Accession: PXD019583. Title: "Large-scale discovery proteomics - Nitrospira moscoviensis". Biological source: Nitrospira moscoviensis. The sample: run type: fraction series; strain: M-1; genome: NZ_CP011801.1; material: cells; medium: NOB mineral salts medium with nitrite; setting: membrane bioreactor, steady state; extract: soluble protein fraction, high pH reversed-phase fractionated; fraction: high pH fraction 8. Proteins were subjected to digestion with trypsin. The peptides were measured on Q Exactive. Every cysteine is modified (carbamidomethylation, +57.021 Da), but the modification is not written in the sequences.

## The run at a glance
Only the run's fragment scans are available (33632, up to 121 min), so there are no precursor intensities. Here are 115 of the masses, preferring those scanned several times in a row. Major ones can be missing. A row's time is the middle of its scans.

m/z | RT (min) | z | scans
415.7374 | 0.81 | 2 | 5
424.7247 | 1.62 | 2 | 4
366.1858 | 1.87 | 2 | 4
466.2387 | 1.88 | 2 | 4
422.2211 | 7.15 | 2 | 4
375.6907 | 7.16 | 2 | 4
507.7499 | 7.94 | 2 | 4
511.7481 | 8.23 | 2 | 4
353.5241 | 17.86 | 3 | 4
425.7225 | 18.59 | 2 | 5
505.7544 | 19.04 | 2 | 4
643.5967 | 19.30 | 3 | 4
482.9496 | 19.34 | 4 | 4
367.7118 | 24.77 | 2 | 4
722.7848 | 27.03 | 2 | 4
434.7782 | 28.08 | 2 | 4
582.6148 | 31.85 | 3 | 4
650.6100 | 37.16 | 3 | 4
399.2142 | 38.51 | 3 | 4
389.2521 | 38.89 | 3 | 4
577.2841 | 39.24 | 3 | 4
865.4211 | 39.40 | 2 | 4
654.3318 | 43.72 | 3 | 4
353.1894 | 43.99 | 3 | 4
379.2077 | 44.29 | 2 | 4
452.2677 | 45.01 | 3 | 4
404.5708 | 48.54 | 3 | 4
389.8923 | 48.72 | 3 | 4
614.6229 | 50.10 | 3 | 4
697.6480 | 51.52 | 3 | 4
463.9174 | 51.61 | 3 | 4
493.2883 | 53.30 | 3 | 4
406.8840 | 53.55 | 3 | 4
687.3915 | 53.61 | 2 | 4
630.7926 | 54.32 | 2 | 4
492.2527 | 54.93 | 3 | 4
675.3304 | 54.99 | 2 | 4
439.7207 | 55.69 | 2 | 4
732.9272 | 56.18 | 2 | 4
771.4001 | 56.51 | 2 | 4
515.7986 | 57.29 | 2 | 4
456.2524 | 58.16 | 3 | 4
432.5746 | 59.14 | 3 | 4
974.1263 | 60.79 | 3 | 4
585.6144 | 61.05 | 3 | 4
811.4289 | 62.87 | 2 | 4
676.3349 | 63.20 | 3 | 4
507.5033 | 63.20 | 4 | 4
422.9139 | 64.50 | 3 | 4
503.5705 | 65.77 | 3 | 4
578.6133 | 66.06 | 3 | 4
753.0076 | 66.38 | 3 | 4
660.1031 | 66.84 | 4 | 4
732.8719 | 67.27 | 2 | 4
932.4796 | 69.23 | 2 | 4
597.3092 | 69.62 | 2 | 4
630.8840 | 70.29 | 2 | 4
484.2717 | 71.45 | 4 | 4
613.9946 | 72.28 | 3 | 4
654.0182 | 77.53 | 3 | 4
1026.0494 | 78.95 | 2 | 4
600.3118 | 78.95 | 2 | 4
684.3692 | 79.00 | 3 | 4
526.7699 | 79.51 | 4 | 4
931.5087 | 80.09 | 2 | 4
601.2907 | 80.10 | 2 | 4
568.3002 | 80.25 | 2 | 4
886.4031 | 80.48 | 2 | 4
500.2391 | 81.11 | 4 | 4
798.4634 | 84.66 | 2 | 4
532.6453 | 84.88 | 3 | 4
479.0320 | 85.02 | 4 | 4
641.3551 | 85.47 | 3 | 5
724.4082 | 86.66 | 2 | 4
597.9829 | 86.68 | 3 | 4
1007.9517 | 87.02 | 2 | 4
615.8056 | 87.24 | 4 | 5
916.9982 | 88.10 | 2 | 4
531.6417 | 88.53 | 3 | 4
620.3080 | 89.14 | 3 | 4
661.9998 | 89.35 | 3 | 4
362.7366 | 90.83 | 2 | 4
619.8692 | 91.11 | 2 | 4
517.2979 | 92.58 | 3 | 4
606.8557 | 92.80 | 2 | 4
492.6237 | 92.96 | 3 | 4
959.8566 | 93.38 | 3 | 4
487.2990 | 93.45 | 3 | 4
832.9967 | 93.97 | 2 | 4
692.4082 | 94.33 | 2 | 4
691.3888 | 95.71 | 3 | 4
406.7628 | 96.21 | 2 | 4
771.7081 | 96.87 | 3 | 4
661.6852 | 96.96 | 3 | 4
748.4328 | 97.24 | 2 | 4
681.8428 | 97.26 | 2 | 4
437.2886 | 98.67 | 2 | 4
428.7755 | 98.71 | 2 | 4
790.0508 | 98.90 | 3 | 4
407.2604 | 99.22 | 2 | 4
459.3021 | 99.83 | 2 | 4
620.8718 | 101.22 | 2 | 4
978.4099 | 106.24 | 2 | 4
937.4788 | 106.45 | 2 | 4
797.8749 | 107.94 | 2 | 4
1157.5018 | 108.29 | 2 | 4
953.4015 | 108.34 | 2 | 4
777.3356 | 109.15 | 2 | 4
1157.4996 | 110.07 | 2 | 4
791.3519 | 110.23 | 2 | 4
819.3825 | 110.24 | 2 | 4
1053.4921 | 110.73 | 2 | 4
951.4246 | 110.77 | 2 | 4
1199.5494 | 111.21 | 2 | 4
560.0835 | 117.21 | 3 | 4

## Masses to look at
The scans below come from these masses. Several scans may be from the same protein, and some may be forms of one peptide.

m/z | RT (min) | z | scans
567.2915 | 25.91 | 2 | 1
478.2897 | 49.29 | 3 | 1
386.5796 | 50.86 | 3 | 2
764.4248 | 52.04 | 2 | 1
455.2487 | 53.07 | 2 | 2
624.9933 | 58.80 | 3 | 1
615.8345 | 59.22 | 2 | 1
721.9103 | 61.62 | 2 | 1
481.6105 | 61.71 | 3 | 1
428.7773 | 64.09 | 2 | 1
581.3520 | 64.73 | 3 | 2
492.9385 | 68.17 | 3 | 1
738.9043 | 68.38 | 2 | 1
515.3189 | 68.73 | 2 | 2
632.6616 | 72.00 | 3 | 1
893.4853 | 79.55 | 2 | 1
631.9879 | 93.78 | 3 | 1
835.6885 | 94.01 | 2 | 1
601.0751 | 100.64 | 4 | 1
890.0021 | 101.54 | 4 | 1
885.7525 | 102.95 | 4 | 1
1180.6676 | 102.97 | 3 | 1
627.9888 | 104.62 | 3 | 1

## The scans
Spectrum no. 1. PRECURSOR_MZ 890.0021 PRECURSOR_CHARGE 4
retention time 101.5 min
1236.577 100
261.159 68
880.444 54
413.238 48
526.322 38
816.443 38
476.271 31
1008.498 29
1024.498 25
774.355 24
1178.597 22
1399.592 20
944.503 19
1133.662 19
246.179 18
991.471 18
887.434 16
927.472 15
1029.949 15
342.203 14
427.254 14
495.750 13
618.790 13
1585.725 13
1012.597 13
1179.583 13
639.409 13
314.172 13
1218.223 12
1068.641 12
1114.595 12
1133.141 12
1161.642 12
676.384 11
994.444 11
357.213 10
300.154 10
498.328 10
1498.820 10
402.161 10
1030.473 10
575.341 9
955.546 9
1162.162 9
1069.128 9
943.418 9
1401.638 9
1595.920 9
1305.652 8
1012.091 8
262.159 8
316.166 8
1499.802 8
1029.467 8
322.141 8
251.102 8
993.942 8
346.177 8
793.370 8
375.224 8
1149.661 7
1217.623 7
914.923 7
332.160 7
Best hit: LVEAIIKPFKLDEVKDALLEIGIQGM[Oxidation]TVTEVK via the M+1 peak, near certain
From: Nitrogen regulatory protein PII (glnB, A0A0K2G9Q0)
Identified fragments: 246.179 y2, 300.154 int. VEA, 314.172 int. EAI, 342.203 b3, 357.213 y3-H2O, 375.224 y3, 413.238 b4, 427.254 int. EAII, 476.271 y4, 495.750 y9-H2O++, 498.328 a5, 526.322 b5, 575.341 y5, 639.409 b6, 676.384 y6, 816.443 y8-CH4SO, 880.444 y8, 944.503 y9-CH4SO, 955.546 b17++, 991.471 y9-NH3, 1008.498 y9, 1012.091 b18++, 1012.597 b18++ isotope, 1068.641 b19++, 1133.141 b20++, 1178.597 y11, 1218.223 b22++, 1595.920 b14

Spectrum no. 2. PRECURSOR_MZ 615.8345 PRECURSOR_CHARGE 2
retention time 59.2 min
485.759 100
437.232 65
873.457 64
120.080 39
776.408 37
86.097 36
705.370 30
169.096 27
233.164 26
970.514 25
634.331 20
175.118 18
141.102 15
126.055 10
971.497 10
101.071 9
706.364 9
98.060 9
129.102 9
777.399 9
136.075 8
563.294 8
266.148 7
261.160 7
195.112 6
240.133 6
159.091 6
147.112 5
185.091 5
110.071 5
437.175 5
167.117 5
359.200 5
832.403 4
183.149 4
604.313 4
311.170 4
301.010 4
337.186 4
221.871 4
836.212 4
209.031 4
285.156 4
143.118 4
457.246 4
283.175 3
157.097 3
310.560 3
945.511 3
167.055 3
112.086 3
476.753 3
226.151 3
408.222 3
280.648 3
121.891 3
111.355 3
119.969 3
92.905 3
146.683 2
Best hit: not identified

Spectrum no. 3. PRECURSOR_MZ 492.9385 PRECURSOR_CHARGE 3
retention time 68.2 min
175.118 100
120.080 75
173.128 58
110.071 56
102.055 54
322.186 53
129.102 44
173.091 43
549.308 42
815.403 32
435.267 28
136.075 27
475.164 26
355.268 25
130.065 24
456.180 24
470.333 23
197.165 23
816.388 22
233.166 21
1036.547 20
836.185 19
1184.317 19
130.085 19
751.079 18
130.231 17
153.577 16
Best hit: KLISEEDLNLFR, near certain
From: AMP nucleosidase (NITMOv2_4287, A0A0K2GIH1)
Identified fragments: 102.055 immonium E, 120.080 immonium F, 175.118 y1, 322.186 y2, 355.268 b3, 435.267 y3, 549.308 y4, 815.403 b7

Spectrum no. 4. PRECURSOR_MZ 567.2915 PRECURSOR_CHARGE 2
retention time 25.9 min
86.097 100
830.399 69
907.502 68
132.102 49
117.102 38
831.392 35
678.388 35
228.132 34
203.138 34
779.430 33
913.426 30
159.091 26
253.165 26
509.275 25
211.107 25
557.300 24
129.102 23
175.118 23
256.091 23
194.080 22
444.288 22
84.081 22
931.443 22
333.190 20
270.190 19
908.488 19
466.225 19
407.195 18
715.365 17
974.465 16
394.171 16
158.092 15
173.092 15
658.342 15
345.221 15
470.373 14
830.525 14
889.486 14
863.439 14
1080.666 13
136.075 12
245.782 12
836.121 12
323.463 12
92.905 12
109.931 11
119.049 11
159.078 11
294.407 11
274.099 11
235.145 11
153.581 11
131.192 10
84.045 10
Best hit: IRTGETGDTAL, near certain
From: Nitrogen regulatory protein PII (glnB, A0A0K2G9Q0)
Identified fragments: 84.045 immonium E-H2O, 86.097 immonium L/I, 132.102 y1, 203.138 y2, 253.165 b2-NH3, 256.091 int. TGD-H2O, 270.190 b2, 274.099 int. TGD, 407.195 b8-NH3++, 466.225 b9++, 557.300 b5, 658.342 b6, 715.365 b7, 830.399 b8, 913.426 b9-H2O, 931.443 b9

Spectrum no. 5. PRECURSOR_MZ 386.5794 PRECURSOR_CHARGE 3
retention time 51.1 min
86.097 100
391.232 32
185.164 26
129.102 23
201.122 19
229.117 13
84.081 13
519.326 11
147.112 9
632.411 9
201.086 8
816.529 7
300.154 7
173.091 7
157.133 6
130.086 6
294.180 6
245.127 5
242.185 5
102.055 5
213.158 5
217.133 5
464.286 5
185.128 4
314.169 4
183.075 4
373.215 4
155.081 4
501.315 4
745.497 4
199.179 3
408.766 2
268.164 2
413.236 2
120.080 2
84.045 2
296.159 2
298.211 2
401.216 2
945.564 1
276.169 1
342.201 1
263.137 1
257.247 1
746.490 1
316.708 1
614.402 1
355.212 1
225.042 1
Best hit: LVEAIIKPFK, near certain
From: Nitrogen regulatory protein PII (glnB, A0A0K2G9Q0)
Identified fragments: 84.045 immonium E-H2O, 84.081 immonium K-NH3, 86.097 immonium L/I, 102.055 immonium E, 120.080 immonium F, 129.102 y1-H2O, 130.086 y1-NH3, 147.112 y1, 157.133 int. AI-CO, 173.091 int. EA-CO, 183.075 int. EA-H2O, 185.128 int. AI, 185.164 a2, 201.086 int. EA, 201.122 int. VE-CO, 213.158 b2, 217.133 int. PF-CO, 229.117 int. VE, 242.185 int. IK, 245.127 int. PF, 276.169 y2-H2O, 294.180 y2, 296.159 int. EAI-H2O, 298.211 int. AII, 300.154 int. VEA, 314.169 int. EAI, 316.708 y5++, 342.201 b3, 391.232 y3, 408.766 y7++, 413.236 b4, 464.286 y8-H2O++, 501.315 y4-H2O, 519.326 y4, 632.411 y5, 745.497 y6, 816.529 y7, 945.564 y8

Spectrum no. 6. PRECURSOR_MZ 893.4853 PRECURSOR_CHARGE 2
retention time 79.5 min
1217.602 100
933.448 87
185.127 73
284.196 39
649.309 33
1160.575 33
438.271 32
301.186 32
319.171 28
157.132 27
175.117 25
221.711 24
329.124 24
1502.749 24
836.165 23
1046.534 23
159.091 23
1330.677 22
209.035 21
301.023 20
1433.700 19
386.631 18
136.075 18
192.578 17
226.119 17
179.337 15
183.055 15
Best hit: ALVATLGNLGNICAVSGR, near certain
From: Uncharacterized protein (NITMOv2_1320, A0A0K2G9X2)
Identified fragments: 157.132 a2, 175.117 y1, 185.127 b2, 284.196 b3, 319.171 y3, 438.271 b5-H2O, 649.309 y6, 933.448 y9, 1046.534 y10, 1160.575 y11, 1217.602 y12, 1330.677 y13, 1502.749 y15

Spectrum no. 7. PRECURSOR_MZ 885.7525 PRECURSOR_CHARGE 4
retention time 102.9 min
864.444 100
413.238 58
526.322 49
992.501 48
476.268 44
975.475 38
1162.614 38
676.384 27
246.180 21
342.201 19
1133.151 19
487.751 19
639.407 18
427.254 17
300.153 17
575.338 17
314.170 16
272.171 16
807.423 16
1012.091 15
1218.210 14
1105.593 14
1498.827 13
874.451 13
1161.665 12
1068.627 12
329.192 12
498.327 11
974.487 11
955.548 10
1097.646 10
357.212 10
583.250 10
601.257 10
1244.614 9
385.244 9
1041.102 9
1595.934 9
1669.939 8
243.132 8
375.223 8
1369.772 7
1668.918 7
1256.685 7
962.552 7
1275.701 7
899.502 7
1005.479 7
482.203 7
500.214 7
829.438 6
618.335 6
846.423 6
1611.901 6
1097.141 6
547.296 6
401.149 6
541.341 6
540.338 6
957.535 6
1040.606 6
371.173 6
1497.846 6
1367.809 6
Best hit: LVEAIIKPFKLDEVKDALLEIGIQGMTVTEVK, near certain
From: Nitrogen regulatory protein PII (glnB, A0A0K2G9Q0)
Identified fragments: 243.132 int. LE, 246.180 y2, 300.153 int. VEA, 314.170 int. EAI, 342.201 b3, 357.212 y3-H2O, 375.223 y3, 385.244 a4, 413.238 b4, 427.254 int. EAII, 476.268 y4, 487.751 y9-H2O++, 498.327 a5, 526.322 b5, 575.338 y5, 639.407 b6, 676.384 y6, 807.423 y7, 846.423 y8-H2O, 864.444 y8, 955.548 b17++, 974.487 y9-H2O, 975.475 y9-NH3, 992.501 y9, 1012.091 b18++, 1068.627 b19++, 1105.593 y10, 1133.151 b20++, 1162.614 y11, 1218.210 b22++, 1256.685 y23-NH3++, 1275.701 y12, 1367.809 b12, 1498.827 y27-H2O++, 1595.934 b14

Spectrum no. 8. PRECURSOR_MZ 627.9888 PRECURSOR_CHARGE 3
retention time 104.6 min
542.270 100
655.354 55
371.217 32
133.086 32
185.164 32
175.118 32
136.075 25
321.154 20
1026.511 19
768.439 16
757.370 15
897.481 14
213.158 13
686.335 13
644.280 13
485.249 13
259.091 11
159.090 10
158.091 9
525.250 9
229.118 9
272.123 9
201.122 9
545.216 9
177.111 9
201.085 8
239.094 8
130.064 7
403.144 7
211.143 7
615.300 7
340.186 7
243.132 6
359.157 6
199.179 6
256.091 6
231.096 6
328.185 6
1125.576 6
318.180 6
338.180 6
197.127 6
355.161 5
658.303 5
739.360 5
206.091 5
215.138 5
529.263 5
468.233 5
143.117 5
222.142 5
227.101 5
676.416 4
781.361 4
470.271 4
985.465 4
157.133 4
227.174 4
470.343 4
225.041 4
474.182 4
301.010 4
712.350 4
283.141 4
Best hit: IVDSAEAAVEEILGFYR, near certain
From: AMP nucleosidase (NITMOv2_4287, A0A0K2GIH1)
Identified fragments: 136.075 immonium Y, 158.091 y1-NH3, 175.118 y1, 185.164 a2, 199.179 int. IL-CO, 201.085 int. AE, 201.122 int. VE-CO, 213.158 b2, 227.174 int. IL, 229.118 int. VE, 231.096 int. EE-CO, 243.132 y3++, 259.091 int. EE, 272.123 int. AEA, 318.180 int. LGF, 321.154 y2-NH3, 328.185 b3, 338.180 y2, 359.157 int. SAEA, 403.144 int. DSAE, 485.249 y3, 525.250 y4-NH3, 542.270 y4, 615.300 b6, 655.354 y5, 686.335 b7, 739.360 b8-H2O, 757.370 b8, 768.439 y6, 897.481 y7, 985.465 b10, 1026.511 y8, 1125.576 y9

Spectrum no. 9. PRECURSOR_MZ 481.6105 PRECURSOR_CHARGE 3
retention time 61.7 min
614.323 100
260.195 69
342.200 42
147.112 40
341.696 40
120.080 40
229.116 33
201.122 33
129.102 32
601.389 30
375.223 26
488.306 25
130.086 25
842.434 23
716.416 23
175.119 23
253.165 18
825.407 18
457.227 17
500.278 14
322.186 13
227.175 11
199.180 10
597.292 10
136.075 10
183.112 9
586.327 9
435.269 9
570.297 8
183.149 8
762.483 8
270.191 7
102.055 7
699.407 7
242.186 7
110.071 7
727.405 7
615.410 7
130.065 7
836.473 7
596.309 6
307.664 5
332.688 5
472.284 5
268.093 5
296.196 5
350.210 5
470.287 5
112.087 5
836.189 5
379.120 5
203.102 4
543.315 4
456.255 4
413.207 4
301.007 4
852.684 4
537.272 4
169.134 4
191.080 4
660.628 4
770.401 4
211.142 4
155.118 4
Best hit: LRETNLDLLDLK, near certain
From: AMP nucleosidase (NITMOv2_4287, A0A0K2GIH1)
Identified fragments: 102.055 immonium E, 112.087 immonium R-NH3, 129.102 y1-H2O, 130.086 y1-NH3, 147.112 y1, 199.180 int. LL-CO, 201.122 int. LD-CO, 227.175 int. LL, 229.116 int. LD, 242.186 y2-H2O, 253.165 b2-NH3, 260.195 y2, 270.191 b2, 307.664 b5++, 342.200 int. LDL, 375.223 y3, 413.207 b7-NH3++, 457.227 int. DLLD, 472.284 a4, 488.306 y4, 500.278 b4, 586.327 a5, 596.309 b5-H2O, 597.292 b5-NH3, 601.389 y5, 614.323 b5, 699.407 a6, 716.416 y6, 727.405 b6, 825.407 b7-NH3, 842.434 b7

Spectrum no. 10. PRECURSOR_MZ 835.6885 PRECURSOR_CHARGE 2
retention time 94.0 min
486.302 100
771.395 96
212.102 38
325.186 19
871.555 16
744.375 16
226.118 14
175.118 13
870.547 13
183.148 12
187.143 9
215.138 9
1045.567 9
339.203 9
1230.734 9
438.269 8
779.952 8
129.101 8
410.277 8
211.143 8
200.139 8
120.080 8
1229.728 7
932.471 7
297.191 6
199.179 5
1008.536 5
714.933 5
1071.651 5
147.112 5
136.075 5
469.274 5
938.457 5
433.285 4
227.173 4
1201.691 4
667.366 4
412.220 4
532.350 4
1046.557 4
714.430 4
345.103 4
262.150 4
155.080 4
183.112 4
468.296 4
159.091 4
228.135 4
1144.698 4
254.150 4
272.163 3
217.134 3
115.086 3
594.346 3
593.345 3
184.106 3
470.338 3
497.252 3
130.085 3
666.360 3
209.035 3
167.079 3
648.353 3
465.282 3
Best hit: no confident match

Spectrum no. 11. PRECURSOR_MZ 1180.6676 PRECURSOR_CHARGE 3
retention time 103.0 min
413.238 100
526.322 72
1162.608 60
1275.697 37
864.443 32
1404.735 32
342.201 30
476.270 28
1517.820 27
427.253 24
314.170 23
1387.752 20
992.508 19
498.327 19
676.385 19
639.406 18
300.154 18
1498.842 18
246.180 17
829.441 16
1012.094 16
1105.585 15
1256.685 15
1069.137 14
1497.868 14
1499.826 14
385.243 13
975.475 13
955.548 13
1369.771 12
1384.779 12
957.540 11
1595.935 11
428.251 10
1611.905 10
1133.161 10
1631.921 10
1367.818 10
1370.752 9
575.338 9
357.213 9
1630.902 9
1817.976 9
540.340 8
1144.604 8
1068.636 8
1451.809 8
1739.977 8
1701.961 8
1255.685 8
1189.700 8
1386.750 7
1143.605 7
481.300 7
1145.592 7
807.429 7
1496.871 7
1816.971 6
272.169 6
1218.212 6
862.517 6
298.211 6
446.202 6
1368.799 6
The same neutral mass as scan 7, in a different charge state and at about the same time. The peaks in common include that scan's y5, y6, y7, y8, y9, y10, y11 and y12.
Best hit: LVEAIIKPFKLDEVKDALLEIGIQGMTVTEVK, near certain
From: Nitrogen regulatory protein PII (glnB, A0A0K2G9Q0)
Identified fragments: 246.180 y2, 298.211 int. AII, 300.154 int. VEA, 314.170 int. EAI, 342.201 b3, 357.213 y3-H2O, 385.243 a4, 413.238 b4, 427.253 int. EAII, 428.251 int. KDAL, 476.270 y4, 498.327 a5, 526.322 b5, 575.338 y5, 639.406 b6, 676.385 y6, 807.429 y7, 862.517 b15++, 864.443 y8, 955.548 b17++, 975.475 y9-NH3, 992.508 y9, 1012.094 b18++, 1068.636 b19++, 1069.137 b19++ isotope, 1105.585 y10, 1133.161 b20++, 1144.604 y21++, 1145.592 y11-NH3, 1162.608 y11, 1189.700 b21++, 1218.212 b22++, 1256.685 y23-NH3++, 1275.697 y12, 1367.818 b12, 1404.735 y13, 1496.871 b13, 1498.842 y27-H2O++, 1499.826 y14-H2O, 1517.820 y14, 1595.935 b14, 1630.902 y15, 1816.971 y17, 1817.976 y17 isotope

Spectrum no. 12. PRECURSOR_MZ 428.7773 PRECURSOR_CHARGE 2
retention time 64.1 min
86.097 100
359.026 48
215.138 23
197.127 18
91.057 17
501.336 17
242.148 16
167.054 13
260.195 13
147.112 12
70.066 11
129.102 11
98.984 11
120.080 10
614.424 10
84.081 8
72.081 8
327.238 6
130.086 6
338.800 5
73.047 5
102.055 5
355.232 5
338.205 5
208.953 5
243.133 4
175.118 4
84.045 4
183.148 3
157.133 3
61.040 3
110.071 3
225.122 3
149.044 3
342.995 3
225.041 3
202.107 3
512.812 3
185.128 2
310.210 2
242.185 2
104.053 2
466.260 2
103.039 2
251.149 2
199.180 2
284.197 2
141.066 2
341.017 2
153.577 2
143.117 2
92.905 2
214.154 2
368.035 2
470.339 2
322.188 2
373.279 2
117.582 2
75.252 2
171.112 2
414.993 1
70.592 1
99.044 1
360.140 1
Best hit: ELLAGLLK, near certain
From: AMP nucleosidase (NITMOv2_4287, A0A0K2GIH1)
Identified fragments: 84.045 immonium E-H2O, 84.081 immonium K-NH3, 86.097 immonium L/I, 102.055 a1, 129.102 y1-H2O, 130.086 y1-NH3, 143.117 int. GL-CO, 147.112 y1, 157.133 int. LA-CO, 171.112 int. GL, 185.128 int. LA, 215.138 a2, 225.122 b2-H2O, 242.148 int. LAG, 242.185 y2-H2O, 243.133 b2, 260.195 y2, 284.197 int. GLL, 338.205 b3-H2O, 355.232 int. LLAG, 373.279 y3, 466.260 b5-H2O, 501.336 y5, 614.424 y6

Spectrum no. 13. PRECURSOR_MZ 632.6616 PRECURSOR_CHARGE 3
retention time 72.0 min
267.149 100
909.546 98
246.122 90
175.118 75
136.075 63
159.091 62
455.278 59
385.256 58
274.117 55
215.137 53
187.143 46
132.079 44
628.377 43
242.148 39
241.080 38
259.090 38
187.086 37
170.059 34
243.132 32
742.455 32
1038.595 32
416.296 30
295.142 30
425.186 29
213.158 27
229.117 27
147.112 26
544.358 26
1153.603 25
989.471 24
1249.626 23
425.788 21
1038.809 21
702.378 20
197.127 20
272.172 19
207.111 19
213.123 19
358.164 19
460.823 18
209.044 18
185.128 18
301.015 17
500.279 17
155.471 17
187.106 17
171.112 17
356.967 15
Best hit: GALEEELDEPALKDLPR via the M+1 peak, near certain
From: AMP nucleosidase (NITMOv2_4287, A0A0K2GIH1)
Identified fragments: 175.118 y1, 242.148 b3, 272.172 y2, 385.256 y3, 455.278 y8++, 500.279 y4, 628.377 y5, 909.546 y8, 1038.595 y9, 1153.603 y10

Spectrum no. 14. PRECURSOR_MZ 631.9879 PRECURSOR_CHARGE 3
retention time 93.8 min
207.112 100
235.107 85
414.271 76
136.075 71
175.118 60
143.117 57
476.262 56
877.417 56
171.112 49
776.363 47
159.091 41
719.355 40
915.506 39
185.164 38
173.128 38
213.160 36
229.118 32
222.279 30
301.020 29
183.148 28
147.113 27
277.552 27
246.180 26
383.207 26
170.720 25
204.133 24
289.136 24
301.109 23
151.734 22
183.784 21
Best hit: AVVEAGFMVITGGADGIMR, very likely
From: AMP nucleosidase (NITMOv2_4287, A0A0K2GIH1)
Identified fragments: 143.117 a2, 171.112 b2, 175.118 y1, 289.136 y2-NH3, 476.262 y4, 719.355 y7, 776.363 y8, 877.417 y9

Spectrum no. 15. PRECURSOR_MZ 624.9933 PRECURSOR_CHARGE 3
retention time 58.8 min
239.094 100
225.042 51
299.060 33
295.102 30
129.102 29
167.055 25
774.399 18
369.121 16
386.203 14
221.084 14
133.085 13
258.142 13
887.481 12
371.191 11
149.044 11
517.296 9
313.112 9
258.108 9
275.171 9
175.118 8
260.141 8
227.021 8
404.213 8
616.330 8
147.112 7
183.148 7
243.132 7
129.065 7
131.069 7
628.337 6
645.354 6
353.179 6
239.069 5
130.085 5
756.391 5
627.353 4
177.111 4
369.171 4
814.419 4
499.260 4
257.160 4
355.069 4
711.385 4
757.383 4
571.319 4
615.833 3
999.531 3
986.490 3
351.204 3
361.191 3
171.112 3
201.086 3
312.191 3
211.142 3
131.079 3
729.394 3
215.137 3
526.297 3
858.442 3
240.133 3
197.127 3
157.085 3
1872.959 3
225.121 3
Best hit: MKTPISAEQLEQIEQK, near certain
From: AMP nucleosidase (NITMOv2_4287, A0A0K2GIH1)
Identified fragments: 129.102 y1-H2O, 130.085 y1-NH3, 147.112 y1, 257.160 y2-H2O, 258.142 y2-NH3, 260.141 b2, 275.171 y2, 312.191 int. TPI, 353.179 int. EQL-H2O, 361.191 b3, 371.191 int. EQL, 386.203 y3-H2O, 404.213 y3, 499.260 y8-H2O++, 517.296 y4, 571.319 b5, 627.353 y5-H2O, 628.337 y5-NH3, 645.354 y5, 711.385 b7-H2O, 729.394 b7, 756.391 y6-H2O, 757.383 y6-NH3, 774.399 y6, 858.442 b8, 887.481 y7, 986.490 b9, 1872.959 prec

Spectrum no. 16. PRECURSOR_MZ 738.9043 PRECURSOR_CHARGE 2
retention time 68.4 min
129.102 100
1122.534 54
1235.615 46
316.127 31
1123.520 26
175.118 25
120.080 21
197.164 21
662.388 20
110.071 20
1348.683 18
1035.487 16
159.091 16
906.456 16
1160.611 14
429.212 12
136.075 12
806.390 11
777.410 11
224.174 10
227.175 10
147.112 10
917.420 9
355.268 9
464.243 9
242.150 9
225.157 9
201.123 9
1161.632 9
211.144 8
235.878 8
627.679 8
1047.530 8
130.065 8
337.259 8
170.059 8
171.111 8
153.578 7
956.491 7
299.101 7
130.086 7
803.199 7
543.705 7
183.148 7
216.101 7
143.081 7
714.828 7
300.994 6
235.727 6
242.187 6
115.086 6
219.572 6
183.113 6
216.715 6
Best hit: KLISEEDLNLFR, near certain
From: AMP nucleosidase (NITMOv2_4287, A0A0K2GIH1)
Identified fragments: 120.080 immonium F, 175.118 y1, 224.174 b2-H2O, 225.157 b2-NH3, 242.187 b2, 337.259 b3-H2O, 355.268 b3, 662.388 y5, 777.410 y6, 906.456 y7, 1035.487 y8, 1122.534 y9, 1235.615 y10, 1348.683 y11
Probable second peptide in the scan: WELLQQVDTSTR (2+, m/z 738.37): 316.127 b2, 429.212 b3, 464.243 y4, 806.390 y7, 1047.530 y9, 1160.611 y10

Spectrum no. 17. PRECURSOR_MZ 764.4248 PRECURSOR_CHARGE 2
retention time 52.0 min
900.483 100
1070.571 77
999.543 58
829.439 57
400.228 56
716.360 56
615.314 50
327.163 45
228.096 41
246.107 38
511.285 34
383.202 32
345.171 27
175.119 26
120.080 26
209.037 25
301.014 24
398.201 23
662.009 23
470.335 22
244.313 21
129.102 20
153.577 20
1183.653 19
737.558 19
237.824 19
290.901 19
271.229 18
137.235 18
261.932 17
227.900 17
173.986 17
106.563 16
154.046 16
Best hit: SGTVIAVALTSQPQR, near certain
From: mRNA interferase (NITMOv2_0790, A0A0K2G8G0)
Identified fragments: 175.119 y1, 228.096 b3-H2O, 246.107 b3, 327.163 b4-H2O, 345.171 b4, 383.202 y3-NH3, 400.228 y3, 511.285 b6-H2O, 615.314 y5, 716.360 y6, 829.439 y7, 900.483 y8, 999.543 y9, 1070.571 y10, 1183.653 y11

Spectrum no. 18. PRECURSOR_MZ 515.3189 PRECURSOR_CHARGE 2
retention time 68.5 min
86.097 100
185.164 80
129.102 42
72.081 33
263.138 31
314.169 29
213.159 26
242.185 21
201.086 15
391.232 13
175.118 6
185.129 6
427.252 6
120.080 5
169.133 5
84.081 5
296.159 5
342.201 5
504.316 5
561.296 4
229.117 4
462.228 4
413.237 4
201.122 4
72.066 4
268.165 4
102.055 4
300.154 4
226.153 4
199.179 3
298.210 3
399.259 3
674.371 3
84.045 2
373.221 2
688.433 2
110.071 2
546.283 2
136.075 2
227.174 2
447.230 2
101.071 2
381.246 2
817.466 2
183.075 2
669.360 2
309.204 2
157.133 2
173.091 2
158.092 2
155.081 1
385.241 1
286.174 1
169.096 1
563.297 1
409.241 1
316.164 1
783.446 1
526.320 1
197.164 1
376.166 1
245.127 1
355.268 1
Relative to scan 5, the neutral mass is about 128.09 Da lighter. Recurring here: that scan's b2, b3 and b4. Shifted by that mass: scan 5's y3 to 263.138 (y2 here), y4 to 391.232 (y3 here), y5 to 504.316 (y4 here), y7 to 688.433 (y6 here).
Best hit: LVEAIIKPF, near certain
From: Nitrogen regulatory protein PII (glnB, A0A0K2G9Q0)
Identified fragments: 72.081 immonium V, 84.045 immonium E-H2O, 84.081 immonium K-NH3, 86.097 immonium L/I, 102.055 immonium E, 120.080 immonium F, 157.133 int. AI-CO, 173.091 int. EA-CO, 183.075 int. EA-H2O, 185.129 int. AI, 185.164 a2, 199.179 int. II-CO, 201.086 int. EA, 201.122 int. VE-CO, 213.159 b2, 226.153 int. KP, 227.174 int. II, 229.117 int. VE, 242.185 int. IK, 245.127 y2-H2O, 263.138 y2, 296.159 int. EAI-H2O, 298.210 int. AII, 300.154 int. VEA, 309.204 y5++, 314.169 int. EAI, 342.201 b3, 355.268 int. IIK, 373.221 y3-H2O, 385.241 a4, 391.232 y3, 409.241 y7++, 413.237 b4, 427.252 int. EAII, 504.316 y4, 526.320 b5, 688.433 y6

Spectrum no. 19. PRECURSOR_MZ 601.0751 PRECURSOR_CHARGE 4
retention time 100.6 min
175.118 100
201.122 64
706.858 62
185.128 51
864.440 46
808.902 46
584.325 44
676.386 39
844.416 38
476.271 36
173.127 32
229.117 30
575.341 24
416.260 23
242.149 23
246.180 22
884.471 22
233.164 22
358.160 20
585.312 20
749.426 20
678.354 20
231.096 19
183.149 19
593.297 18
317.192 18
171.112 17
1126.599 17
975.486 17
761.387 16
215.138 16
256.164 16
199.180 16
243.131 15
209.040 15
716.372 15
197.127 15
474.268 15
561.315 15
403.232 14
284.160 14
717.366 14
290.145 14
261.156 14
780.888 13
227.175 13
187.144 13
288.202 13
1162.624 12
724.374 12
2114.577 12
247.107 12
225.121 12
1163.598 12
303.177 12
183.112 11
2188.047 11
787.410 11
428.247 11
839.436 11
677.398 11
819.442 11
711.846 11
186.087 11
Against scan 7, the neutral mass is about 1138.71 Da lighter. The peaks in common include that scan's y2, y4, y5, y6, y8 and y11.
Best hit: LDEVKDALLEIGIQGMTVTEVK, very likely
From: Nitrogen regulatory protein PII (glnB, A0A0K2G9Q0)
Identified fragments: 201.122 a2, 229.117 b2, 246.180 y2, 284.160 b5-H2O++, 358.160 b3, 428.247 int. KDAL, 476.271 y4, 575.341 y5, 676.386 y6, 864.440 y8, 884.471 b8, 975.486 y9-NH3, 1126.599 b10, 1162.624 y11

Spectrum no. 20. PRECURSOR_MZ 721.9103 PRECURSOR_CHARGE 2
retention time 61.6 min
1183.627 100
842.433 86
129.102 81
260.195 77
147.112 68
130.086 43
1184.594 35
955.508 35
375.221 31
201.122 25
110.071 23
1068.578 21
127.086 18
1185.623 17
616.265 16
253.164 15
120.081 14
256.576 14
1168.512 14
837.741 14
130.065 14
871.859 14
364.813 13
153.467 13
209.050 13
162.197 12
The same neutral mass as scan 9, in a different charge state and at about the same time. Recurring here: scan 9's b7, y1, y2 and y3.
Best hit: LRETNLDLLDLK, very likely
From: AMP nucleosidase (NITMOv2_4287, A0A0K2GIH1)
Identified fragments: 129.102 y1-H2O, 130.086 y1-NH3, 147.112 y1, 253.164 b2-NH3, 260.195 y2, 375.221 y3, 842.433 b7, 955.508 b8, 1183.627 b10

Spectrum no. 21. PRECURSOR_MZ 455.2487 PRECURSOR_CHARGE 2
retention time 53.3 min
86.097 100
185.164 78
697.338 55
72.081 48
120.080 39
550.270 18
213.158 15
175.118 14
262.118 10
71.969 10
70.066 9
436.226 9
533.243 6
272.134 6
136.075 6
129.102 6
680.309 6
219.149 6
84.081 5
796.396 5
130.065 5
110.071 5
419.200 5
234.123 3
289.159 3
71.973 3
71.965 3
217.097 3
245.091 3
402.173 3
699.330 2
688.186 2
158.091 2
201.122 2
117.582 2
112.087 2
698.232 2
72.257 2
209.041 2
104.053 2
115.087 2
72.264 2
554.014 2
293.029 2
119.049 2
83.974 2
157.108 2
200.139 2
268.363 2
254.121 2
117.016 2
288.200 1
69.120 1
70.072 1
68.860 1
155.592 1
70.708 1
Best hit: LVFNFNR, near certain
From: AMP nucleosidase (NITMOv2_4287, A0A0K2GIH1)
Identified fragments: 72.081 immonium V, 86.097 immonium L/I, 112.087 immonium R-NH3, 120.080 immonium F, 157.108 y1-H2O, 158.091 y1-NH3, 175.118 y1, 185.164 a2, 213.158 b2, 234.123 int. FN-CO, 262.118 int. FN, 272.134 y2-NH3, 289.159 y2, 419.200 y3-NH3, 436.226 y3, 533.243 y4-NH3, 550.270 y4, 680.309 y5-NH3, 697.338 y5, 796.396 y6

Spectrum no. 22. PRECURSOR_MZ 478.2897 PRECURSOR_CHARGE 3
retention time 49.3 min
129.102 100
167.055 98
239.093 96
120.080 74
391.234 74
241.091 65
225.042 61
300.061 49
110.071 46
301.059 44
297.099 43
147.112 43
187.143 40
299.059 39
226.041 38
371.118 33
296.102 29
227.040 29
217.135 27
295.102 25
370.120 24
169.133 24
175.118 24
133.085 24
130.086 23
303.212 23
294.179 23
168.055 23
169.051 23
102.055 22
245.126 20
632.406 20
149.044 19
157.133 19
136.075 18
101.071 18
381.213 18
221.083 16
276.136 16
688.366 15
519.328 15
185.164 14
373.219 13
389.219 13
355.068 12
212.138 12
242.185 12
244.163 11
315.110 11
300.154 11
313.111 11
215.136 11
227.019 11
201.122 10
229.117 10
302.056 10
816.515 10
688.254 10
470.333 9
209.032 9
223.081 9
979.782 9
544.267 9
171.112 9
Relative to scan 5, the neutral mass is about 275.13 Da heavier. Shared peaks include scan 5's y1, y2, y3, y4 and y5. Shifted by that mass: that scan's b4 to 688.366 (b6 here).
Best hit: M[Oxidation]KLVEAIIKPFK, near certain
From: Nitrogen regulatory protein PII (glnB, A0A0K2G9Q0)
Identified fragments: 102.055 immonium E, 120.080 immonium F, 129.102 y1-H2O, 130.086 y1-NH3, 147.112 y1, 212.138 b2-CH4SO, 276.136 b2, 294.179 y2, 373.219 y3-H2O, 389.219 b3, 391.234 y3, 519.328 y4, 632.406 y5, 688.366 b6

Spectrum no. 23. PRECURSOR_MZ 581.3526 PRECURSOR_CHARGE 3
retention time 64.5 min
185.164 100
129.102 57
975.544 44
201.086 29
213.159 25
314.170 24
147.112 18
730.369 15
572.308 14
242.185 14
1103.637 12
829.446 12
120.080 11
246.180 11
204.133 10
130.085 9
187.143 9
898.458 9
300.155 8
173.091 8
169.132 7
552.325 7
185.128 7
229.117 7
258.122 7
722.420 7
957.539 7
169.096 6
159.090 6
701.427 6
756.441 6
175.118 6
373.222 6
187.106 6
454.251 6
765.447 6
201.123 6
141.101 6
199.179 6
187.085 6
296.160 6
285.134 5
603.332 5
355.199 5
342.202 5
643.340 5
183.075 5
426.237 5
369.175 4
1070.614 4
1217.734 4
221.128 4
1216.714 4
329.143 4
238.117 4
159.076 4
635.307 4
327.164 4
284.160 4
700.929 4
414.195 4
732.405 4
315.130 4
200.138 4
Against scan 5, this peptide measures about 584.32 Da heavier. Recurring here: scan 5's b2, b3 and y1. Shifted by that mass, divided by the ion's charge: that scan's y3 to 975.544 (y8 here), y4 to 1103.637 (y9 here), y5 to 1216.714 (y10 here), y7++ to 700.929 (y12++ here).
Best hit: LVEAIIKPFKLDEVK, near certain
From: Nitrogen regulatory protein PII (glnB, A0A0K2G9Q0)
Identified fragments: 120.080 immonium F, 129.102 y1-H2O, 130.085 y1-NH3, 147.112 y1, 173.091 int. EA-CO, 183.075 int. EA-H2O, 185.128 int. AI, 185.164 a2, 201.086 int. EA, 201.123 int. VE-CO, 213.159 b2, 229.117 int. VE, 242.185 int. IK, 246.180 y2, 296.160 int. EAI-H2O, 300.155 int. VEA, 314.170 int. EAI, 342.202 b3, 373.222 int. KPF, 552.325 y9++, 603.332 y5, 700.929 y12++, 701.427 y12++ isotope, 730.369 int. PFKLDE, 756.441 y13-H2O++, 765.447 y13++, 957.539 y8-H2O, 975.544 y8, 1103.637 y9, 1216.714 y10

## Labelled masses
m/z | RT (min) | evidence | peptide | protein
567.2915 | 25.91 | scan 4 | IRTGETGDTAL | glnB
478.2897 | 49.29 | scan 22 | M[Oxidation]KLVEAIIKPFK | glnB
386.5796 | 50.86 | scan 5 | LVEAIIKPFK | glnB
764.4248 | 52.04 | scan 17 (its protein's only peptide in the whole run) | SGTVIAVALTSQPQR | mRNA interferase (A0A0K2G8G0) (rests on one peptide)
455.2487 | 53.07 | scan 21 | LVFNFNR | AMP nucleosidase (A0A0K2GIH1)
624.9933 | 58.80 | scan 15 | MKTPISAEQLEQIEQK | AMP nucleosidase (A0A0K2GIH1)
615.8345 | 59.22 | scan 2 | unassigned | -
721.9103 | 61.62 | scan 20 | LRETNLDLLDLK | AMP nucleosidase (A0A0K2GIH1)
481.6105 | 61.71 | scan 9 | LRETNLDLLDLK | AMP nucleosidase (A0A0K2GIH1)
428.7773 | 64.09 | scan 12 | ELLAGLLK | AMP nucleosidase (A0A0K2GIH1)
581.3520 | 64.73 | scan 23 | LVEAIIKPFKLDEVK | glnB
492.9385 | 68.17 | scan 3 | KLISEEDLNLFR | AMP nucleosidase (A0A0K2GIH1)
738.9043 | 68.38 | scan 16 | KLISEEDLNLFR | AMP nucleosidase (A0A0K2GIH1)
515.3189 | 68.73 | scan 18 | LVEAIIKPF | glnB
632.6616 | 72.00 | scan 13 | GALEEELDEPALKDLPR via the M+1 peak | AMP nucleosidase (A0A0K2GIH1)
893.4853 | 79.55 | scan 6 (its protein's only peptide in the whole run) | ALVATLGNLGNICAVSGR | Uncharacterized protein (A0A0K2G9X2) (rests on one peptide)
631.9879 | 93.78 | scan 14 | AVVEAGFMVITGGADGIMR | AMP nucleosidase (A0A0K2GIH1)
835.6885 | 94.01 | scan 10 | unassigned | -
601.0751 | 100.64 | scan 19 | LDEVKDALLEIGIQGMTVTEVK | glnB
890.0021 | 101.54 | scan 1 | LVEAIIKPFKLDEVKDALLEIGIQGM[Oxidation]TVTEVK via the M+1 peak | glnB
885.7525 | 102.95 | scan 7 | LVEAIIKPFKLDEVKDALLEIGIQGMTVTEVK | glnB
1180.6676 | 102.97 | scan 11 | LVEAIIKPFKLDEVKDALLEIGIQGMTVTEVK | glnB
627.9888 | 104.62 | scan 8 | IVDSAEAAVEEILGFYR | AMP nucleosidase (A0A0K2GIH1)

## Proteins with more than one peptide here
- Scans 1, 4, 5, 7, 11, 18, 19, 22 and 23: 7 peptides of Nitrogen regulatory protein PII (glnB, A0A0K2G9Q0). These scans cover residues 1-34 and 102-112 of its 112 residues.
- Scans 3, 8, 9, 12, 13, 14, 15, 16, 20 and 21: 8 peptides of AMP nucleosidase (NITMOv2_4287, A0A0K2GIH1). These scans cover residues 43-62, 111-129, 239-267, 283-298 and 312-335 of its 351 residues.